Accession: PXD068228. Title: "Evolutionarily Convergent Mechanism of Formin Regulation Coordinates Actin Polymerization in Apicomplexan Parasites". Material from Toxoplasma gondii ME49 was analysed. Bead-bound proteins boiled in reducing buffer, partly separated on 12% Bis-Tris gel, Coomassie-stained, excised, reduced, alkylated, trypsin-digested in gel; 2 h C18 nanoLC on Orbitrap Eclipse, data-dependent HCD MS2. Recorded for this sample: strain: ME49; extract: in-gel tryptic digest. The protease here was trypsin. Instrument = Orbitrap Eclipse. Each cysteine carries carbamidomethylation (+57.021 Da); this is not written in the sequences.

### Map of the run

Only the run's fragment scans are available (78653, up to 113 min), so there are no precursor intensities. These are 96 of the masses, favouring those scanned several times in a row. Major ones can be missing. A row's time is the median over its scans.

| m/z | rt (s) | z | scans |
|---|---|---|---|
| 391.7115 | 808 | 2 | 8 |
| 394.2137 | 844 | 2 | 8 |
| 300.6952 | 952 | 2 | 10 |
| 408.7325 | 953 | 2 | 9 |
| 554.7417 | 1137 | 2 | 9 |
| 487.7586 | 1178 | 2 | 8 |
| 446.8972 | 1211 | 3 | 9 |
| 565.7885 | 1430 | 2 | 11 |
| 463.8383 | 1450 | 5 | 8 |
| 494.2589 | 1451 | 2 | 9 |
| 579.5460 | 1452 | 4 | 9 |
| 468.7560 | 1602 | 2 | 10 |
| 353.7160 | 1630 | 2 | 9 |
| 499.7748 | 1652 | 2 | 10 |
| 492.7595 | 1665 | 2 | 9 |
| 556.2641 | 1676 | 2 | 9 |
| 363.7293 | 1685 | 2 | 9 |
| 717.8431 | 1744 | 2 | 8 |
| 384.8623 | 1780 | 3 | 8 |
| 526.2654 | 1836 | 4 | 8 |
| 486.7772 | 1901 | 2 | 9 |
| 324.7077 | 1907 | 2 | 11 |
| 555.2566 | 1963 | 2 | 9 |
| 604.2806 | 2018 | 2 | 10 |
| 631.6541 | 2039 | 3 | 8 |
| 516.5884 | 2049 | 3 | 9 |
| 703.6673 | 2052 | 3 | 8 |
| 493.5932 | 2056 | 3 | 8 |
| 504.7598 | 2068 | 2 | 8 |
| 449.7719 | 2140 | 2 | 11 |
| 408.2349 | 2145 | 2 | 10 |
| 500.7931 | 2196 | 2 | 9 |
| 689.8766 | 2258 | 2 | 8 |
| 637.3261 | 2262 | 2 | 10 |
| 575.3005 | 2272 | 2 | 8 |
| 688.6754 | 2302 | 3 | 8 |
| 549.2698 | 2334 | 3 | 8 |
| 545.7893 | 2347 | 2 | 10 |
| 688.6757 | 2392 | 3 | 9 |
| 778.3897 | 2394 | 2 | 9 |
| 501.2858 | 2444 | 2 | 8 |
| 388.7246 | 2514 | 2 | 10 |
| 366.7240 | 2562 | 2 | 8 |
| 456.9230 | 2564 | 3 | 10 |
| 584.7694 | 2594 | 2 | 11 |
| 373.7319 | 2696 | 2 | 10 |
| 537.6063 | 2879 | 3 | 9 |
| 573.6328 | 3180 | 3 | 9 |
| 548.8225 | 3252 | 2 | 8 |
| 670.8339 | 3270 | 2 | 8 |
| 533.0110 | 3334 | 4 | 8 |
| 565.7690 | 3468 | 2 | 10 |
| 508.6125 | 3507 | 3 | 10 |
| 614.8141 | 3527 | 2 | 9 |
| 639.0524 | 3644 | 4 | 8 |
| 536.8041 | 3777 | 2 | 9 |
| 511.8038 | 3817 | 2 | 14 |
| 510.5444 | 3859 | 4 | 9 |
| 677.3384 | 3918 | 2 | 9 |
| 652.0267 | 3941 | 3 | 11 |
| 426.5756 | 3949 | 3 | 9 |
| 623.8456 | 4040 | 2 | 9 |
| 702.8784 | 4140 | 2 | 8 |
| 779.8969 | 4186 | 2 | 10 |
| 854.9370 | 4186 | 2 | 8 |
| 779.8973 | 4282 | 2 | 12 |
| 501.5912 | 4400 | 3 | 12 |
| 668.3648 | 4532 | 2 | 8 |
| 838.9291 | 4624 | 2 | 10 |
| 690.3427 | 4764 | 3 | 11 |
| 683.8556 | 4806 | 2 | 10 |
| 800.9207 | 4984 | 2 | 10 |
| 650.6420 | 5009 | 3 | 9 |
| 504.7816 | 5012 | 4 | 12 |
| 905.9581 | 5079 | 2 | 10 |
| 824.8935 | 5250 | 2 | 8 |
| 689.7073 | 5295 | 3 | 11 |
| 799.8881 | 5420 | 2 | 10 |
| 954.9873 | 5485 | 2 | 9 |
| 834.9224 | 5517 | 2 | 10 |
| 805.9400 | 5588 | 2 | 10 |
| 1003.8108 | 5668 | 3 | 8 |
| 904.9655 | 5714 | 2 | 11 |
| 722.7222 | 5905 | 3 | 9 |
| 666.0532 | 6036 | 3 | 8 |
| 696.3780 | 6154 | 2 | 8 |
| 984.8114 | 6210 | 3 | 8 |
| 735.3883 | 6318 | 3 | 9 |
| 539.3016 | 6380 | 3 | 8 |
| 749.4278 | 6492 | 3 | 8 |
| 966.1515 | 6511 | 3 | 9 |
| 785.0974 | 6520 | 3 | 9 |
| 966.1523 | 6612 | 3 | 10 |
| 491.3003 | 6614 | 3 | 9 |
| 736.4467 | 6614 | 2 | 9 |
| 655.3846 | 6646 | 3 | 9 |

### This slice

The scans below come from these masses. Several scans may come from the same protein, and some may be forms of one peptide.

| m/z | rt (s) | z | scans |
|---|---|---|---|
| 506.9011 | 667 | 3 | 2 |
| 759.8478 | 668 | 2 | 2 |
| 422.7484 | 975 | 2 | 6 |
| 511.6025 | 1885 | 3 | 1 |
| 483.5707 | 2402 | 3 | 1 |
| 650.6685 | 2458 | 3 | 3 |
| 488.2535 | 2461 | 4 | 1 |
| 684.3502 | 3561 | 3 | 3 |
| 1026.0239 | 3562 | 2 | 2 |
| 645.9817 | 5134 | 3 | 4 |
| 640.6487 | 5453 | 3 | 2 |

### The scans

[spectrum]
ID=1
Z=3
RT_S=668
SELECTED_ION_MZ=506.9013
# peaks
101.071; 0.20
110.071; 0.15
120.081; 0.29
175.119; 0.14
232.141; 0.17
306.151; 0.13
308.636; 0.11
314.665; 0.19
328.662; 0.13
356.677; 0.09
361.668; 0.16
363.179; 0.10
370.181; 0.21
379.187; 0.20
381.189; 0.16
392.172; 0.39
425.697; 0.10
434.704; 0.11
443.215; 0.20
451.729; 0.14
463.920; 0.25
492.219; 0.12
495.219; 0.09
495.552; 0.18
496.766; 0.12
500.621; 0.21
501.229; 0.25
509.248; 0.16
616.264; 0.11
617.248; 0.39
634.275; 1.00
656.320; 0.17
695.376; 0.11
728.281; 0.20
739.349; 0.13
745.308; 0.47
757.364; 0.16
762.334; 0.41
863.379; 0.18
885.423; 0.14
What each peak is:
mz,ion
175.119,y1
232.141,y2
392.172,y3
634.275,y5
762.334,y6
863.379,y7
381.189,b3
509.248,b4
656.320,b5
328.662,b5++
757.364,b6
379.187,b6++
885.423,b7
443.215,b7++
617.248,y5-NH3
745.308,y6-NH3
363.179,b3-H2O
492.219,b4-NH3
739.349,b6-H2O
370.181,b6-H2O++
434.704,b7-NH3++
501.229,precursor-NH3+++
101.071,Q immonium
110.071,H immonium
120.081,F immonium
Assignment: KDHQFTQQNCGR (0.99)

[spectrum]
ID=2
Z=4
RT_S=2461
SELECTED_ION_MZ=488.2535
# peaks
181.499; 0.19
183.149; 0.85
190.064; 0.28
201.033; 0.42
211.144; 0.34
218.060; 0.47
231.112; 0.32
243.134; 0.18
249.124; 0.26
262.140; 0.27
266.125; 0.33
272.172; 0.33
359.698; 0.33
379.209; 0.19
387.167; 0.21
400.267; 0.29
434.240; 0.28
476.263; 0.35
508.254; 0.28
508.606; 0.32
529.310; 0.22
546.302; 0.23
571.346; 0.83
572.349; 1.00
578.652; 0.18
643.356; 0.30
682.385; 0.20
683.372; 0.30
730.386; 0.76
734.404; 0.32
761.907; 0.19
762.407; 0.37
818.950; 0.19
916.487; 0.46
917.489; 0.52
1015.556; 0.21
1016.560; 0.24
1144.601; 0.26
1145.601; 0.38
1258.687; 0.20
What each peak is:
mz,ion
272.172,y2
400.267,y3
529.310,y4
643.356,y5
730.386,y6
916.487,y8
1015.556,y9
1144.601,y10
761.907,y14++
218.060,b2
190.064,a2
266.125,internal-AGH
379.209,internal-IAGH
476.263,internal-PIAGH
917.489,y8 isotope
1016.560,y9 isotope
Assignment: GCPIAGHIEVSVSNEKPR (0.99)

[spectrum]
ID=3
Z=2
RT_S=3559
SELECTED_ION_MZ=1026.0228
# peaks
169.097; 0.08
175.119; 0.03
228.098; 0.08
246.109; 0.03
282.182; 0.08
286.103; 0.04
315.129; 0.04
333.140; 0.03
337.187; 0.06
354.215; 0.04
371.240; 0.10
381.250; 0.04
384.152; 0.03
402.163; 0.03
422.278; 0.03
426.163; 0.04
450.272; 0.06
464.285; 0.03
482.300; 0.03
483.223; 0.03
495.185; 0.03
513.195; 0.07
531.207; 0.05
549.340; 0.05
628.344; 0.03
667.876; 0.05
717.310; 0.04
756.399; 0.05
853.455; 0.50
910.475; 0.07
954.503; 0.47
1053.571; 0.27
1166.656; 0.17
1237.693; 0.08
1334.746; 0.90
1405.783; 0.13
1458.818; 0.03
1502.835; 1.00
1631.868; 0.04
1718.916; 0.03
What each peak is:
mz,ion
175.119,y1
371.240,y3
628.344,y6
756.399,y8
853.455,y9
954.503,y10
1053.571,y11
1166.656,y12
1237.693,y13
1334.746,y14
667.876,y14++
1405.783,y15
1502.835,y16
1631.868,y17
1718.916,y18
246.109,b3
333.140,b4
717.310,b8
354.215,y3-NH3
228.098,b3-H2O
315.129,b4-H2O
402.163,b5-H2O
531.207,b6-H2O
169.097,internal-PA
282.182,internal-PAL
337.187,internal-PAPA
381.250,internal-PALV
450.272,internal-PAPAL
482.300,internal-PALVT
483.223,internal-PGAAGE
549.340,internal-PAPALV
Assignment: SSASSEPAPALVTPGAAGEPVR (0.99)

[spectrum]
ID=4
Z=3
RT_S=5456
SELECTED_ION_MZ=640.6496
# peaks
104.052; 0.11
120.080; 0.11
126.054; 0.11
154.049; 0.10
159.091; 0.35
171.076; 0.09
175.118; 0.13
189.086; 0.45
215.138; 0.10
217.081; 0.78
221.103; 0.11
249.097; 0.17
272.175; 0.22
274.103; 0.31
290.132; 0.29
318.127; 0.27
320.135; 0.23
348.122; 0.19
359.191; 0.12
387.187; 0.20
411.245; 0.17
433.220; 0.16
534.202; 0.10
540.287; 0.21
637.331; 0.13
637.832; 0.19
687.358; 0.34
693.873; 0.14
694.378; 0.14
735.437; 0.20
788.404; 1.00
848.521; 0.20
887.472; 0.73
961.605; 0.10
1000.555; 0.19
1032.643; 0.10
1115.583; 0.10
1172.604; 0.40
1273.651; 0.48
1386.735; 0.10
What each peak is:
mz,ion
175.118,y1
411.245,y3
540.287,y4
687.358,y5
788.404,y6
887.472,y7
1000.555,y8
1115.583,y9
1172.604,y10
1273.651,y11
637.331,y11++
1386.735,y12
693.873,y12++
217.081,b2
348.122,b3
534.202,b4
189.086,a2
215.138,internal-LT
274.103,internal-TGD
290.132,internal-MW-CO
318.127,internal-MW
387.187,internal-LTGD
104.052,M immonium
120.080,F immonium
159.091,W immonium
637.832,y11++ isotope
694.378,y12++ isotope
Assignment: SEMWLTGDIVTFEHVR (0.99)

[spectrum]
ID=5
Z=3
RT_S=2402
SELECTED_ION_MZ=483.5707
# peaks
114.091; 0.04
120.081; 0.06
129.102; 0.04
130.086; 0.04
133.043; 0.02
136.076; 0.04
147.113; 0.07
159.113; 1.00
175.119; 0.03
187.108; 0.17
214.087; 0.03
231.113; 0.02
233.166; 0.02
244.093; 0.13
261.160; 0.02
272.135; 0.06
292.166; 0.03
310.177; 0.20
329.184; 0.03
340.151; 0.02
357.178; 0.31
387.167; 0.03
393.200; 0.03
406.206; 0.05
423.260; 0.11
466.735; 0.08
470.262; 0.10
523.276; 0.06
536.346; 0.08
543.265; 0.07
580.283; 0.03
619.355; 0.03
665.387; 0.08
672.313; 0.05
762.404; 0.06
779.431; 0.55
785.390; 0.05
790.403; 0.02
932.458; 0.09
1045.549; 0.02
What each peak is:
mz,ion
175.119,y1
406.206,y4
543.265,y5
272.135,y5++
672.313,y6
785.390,y7
393.200,y7++
932.458,y8
466.735,y8++
1045.549,y9
523.276,y9++
133.043,a1
120.081,F immonium
Assignment: CGSVIFLEHGSSR (0.99)

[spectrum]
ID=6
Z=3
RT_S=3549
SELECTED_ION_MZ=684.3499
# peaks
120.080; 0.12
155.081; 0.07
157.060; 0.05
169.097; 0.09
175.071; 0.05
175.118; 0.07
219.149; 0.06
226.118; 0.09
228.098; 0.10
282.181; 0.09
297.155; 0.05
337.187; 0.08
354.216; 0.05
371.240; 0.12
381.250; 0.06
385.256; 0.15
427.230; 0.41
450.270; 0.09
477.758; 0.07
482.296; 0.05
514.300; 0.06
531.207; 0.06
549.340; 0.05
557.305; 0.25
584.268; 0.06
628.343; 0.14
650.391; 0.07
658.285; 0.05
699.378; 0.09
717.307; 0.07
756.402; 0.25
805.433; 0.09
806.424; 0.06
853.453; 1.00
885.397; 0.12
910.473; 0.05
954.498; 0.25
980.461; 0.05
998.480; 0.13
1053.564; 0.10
The same neutral mass as scan 3, at another charge and at about the same time. Recurring here: that scan's b8, y1, y3, y6, y8, y9, y10 and y11.
What each peak is:
mz,ion
175.118,y1
371.240,y3
557.305,y5
628.343,y6
699.378,y7
756.402,y8
853.453,y9
427.230,y9++
954.498,y10
477.758,y10++
1053.564,y11
175.071,b2
717.307,b8
885.397,b10
998.480,b11
354.216,y3-NH3
157.060,b2-H2O
228.098,b3-H2O
531.207,b6-H2O
980.461,b11-H2O
155.081,internal-PG
169.097,internal-PA
226.118,internal-PGA
282.181,internal-PAL
297.155,internal-PGAA
337.187,internal-PAPA
381.250,internal-PALV
450.270,internal-PAPAL
482.296,internal-PALVT
549.340,internal-PAPALV
Assignment: SSASSEPAPALVTPGAAGEPVR (0.99)

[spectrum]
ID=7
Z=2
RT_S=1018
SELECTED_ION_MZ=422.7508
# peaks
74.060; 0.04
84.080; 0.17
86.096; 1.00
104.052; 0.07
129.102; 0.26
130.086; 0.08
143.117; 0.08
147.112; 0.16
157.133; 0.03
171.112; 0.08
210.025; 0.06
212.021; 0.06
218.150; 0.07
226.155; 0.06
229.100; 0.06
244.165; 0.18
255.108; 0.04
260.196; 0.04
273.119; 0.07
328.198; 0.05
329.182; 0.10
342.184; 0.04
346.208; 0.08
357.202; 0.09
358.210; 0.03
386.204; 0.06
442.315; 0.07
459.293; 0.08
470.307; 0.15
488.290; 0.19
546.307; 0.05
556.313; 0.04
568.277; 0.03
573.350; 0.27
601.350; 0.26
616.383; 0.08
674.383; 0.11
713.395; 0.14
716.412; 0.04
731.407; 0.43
What each peak is:
mz,ion
147.112,y1
218.150,y2
346.208,y3
459.293,y4
674.383,y6
731.407,y7
171.112,b2
386.204,b4
129.102,y1-H2O
130.086,y1-NH3
328.198,y3-H2O
329.182,y3-NH3
556.313,y5-NH3
713.395,y7-H2O
357.202,y7-H2O++
143.117,a2
244.165,a3
358.210,a4
255.108,internal-GTN-H2O
273.119,internal-GTN
74.060,T immonium
84.080,K-NH3 immonium
86.096,L/I immonium
Assignment: LGTNLQAK (0.90)

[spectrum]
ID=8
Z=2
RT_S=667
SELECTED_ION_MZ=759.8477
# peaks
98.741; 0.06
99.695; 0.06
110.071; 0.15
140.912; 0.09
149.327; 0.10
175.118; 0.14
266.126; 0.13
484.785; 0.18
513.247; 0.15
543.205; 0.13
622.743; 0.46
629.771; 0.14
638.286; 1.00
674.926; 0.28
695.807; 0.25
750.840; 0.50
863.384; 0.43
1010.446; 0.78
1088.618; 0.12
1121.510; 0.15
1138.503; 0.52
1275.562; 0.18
What each peak is:
mz,ion
175.118,y1
863.384,y7
1010.446,y8
1138.503,y9
1275.562,y10
638.286,y10++
629.771,y10-NH3++
750.840,precursor-H2O++
266.126,internal-HQ
110.071,H immonium
Assignment: KDHQFTQQNCGR (0.99)

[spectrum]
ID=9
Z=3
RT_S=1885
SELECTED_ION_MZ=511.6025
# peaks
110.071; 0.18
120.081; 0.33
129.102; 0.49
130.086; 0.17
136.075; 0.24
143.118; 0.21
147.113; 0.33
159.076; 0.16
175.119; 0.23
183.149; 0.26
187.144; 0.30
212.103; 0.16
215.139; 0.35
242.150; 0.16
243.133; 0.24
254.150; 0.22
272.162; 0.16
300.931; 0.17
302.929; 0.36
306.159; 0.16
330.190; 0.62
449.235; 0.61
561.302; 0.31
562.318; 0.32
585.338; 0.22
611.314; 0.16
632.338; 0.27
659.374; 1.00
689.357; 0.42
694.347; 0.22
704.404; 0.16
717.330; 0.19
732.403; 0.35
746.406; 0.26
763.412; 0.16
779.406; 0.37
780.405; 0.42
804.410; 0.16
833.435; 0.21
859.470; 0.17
What each peak is:
mz,ion
147.113,y1
449.235,y4
562.318,y5
659.374,y6
330.190,y6++
746.406,y7
833.435,y8
159.076,b2
272.162,b3
129.102,y1-H2O
130.086,y1-NH3
254.150,b3-H2O
611.314,b7-H2O
Assignment: GTLQATGASSPISSQK (0.99)

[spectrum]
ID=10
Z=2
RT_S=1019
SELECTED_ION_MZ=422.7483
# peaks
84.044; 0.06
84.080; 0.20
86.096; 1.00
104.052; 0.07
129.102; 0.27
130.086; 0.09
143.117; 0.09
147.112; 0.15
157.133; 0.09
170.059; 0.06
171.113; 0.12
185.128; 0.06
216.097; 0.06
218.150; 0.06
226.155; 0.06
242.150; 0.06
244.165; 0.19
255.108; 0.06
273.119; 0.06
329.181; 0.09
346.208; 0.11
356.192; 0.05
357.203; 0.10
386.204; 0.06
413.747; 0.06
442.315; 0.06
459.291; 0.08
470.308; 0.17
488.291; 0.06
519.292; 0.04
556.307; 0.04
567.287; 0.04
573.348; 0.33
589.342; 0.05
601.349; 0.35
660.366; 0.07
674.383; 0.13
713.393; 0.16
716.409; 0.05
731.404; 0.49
Same precursor as scan 7 and at about the same time. Recurring here: scan 7's b2, b4, y1, y2, y3, y4, y6 and y7.
What each peak is:
mz,ion
147.112,y1
218.150,y2
346.208,y3
459.291,y4
674.383,y6
731.404,y7
171.113,b2
386.204,b4
129.102,y1-H2O
130.086,y1-NH3
329.181,y3-NH3
556.307,y5-NH3
713.393,y7-H2O
357.203,y7-H2O++
143.117,a2
244.165,a3
413.747,precursor-H2O++
216.097,internal-TN
242.150,internal-LQ
255.108,internal-GTN-H2O
273.119,internal-GTN
356.192,internal-NLQ
84.044,Q-NH3 immonium
84.080,K-NH3 immonium
86.096,L/I immonium
Assignment: LGTNLQAK (0.99)

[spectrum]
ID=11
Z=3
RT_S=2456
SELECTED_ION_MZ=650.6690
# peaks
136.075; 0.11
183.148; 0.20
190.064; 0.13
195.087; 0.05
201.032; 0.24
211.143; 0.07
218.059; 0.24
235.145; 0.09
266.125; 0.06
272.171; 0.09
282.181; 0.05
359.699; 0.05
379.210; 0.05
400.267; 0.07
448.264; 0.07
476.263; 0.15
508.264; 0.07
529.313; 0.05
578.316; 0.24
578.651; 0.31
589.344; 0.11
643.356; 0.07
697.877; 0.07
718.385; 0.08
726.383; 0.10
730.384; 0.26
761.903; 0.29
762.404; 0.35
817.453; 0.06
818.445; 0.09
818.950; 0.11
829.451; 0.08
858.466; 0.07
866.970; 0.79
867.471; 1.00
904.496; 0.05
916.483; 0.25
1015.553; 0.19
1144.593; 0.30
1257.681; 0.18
Same neutral mass as scan 2, at another charge and at about the same time. Shared peaks include that scan's y3, y4, y5, y6, y8, y9, y10 and y14++.
What each peak is:
mz,ion
272.171,y2
400.267,y3
529.313,y4
643.356,y5
730.384,y6
829.451,y7
916.483,y8
1015.553,y9
1144.593,y10
1257.681,y11
697.877,y12++
726.383,y13++
761.903,y14++
818.445,y15++
866.970,y16++
578.316,y16+++
218.059,b2
858.466,y16-NH3++
190.064,a2
183.148,internal-PI-CO
195.087,internal-GH
211.143,internal-PI
266.125,internal-AGH
282.181,internal-PIA
379.210,internal-IAGH
476.263,internal-PIAGH
589.344,internal-PIAGHI
578.651,y16+++ isotope
762.404,y14++ isotope
818.950,y15++ isotope
867.471,y16++ isotope
Assignment: GCPIAGHIEVSVSNEKPR (0.99)

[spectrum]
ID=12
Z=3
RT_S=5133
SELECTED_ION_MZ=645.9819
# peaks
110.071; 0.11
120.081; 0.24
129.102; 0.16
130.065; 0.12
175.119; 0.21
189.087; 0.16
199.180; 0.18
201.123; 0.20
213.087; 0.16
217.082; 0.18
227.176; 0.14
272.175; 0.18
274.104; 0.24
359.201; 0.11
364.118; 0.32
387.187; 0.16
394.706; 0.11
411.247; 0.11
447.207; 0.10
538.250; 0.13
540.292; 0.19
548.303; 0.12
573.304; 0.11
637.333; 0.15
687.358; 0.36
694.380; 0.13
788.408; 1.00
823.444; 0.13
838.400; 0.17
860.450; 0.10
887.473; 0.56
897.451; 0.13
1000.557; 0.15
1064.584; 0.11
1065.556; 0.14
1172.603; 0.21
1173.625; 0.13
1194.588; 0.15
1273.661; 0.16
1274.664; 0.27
Compared with scan 4, this peptide measures about 16.00 Da heavier. Recurring here: that scan's y4, y5, y6, y7, y8, y10, y11 and y11++. Shifted by that mass: scan 4's b3 to 364.118.
What each peak is:
mz,ion
175.119,y1
411.247,y3
540.292,y4
687.358,y5
788.408,y6
394.706,y6++
887.473,y7
1000.557,y8
1172.603,y10
1273.661,y11
637.333,y11++
217.082,b2
364.118,b3
189.087,a2
201.123,internal-VT
274.104,internal-TGD
387.187,internal-LTGD
447.207,internal-M[+15.9949]WL
110.071,H immonium
120.081,F immonium
Assignment: SEM[+15.9949]WLTGDIVTFEHVR (0.99)

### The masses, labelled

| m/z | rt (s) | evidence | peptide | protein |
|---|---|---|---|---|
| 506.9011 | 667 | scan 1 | KDHQFTQQNCGR | MIR domain-containing protein (S8GFY7) |
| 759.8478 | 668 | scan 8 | KDHQFTQQNCGR | MIR domain-containing protein (S8GFY7) |
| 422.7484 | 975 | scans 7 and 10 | LGTNLQAK | MIR domain-containing protein (S8GFY7) |
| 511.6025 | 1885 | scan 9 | GTLQATGASSPISSQK | MIR domain-containing protein (S8GFY7) |
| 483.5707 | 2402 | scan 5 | CGSVIFLEHGSSR | MIR domain-containing protein (S8GFY7) |
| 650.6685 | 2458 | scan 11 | GCPIAGHIEVSVSNEKPR | MIR domain-containing protein (S8GFY7) |
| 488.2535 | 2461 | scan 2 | GCPIAGHIEVSVSNEKPR | MIR domain-containing protein (S8GFY7) |
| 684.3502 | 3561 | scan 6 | SSASSEPAPALVTPGAAGEPVR | MIR domain-containing protein (S8GFY7) |
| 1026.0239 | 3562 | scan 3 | SSASSEPAPALVTPGAAGEPVR | MIR domain-containing protein (S8GFY7) |
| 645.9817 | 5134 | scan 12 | SEM[+15.9949]WLTGDIVTFEHVR | MIR domain-containing protein (S8GFY7) |
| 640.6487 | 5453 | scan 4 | SEMWLTGDIVTFEHVR | MIR domain-containing protein (S8GFY7) |

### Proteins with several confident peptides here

- Scans 1, 2, 3, 4, 5, 6, 7, 8, 9, 10, 11 and 12: 7 peptides of MIR domain-containing protein (TGME49_228630, S8GFY7). These scans cover residues 163-213 and 237-290 of its 328 residues.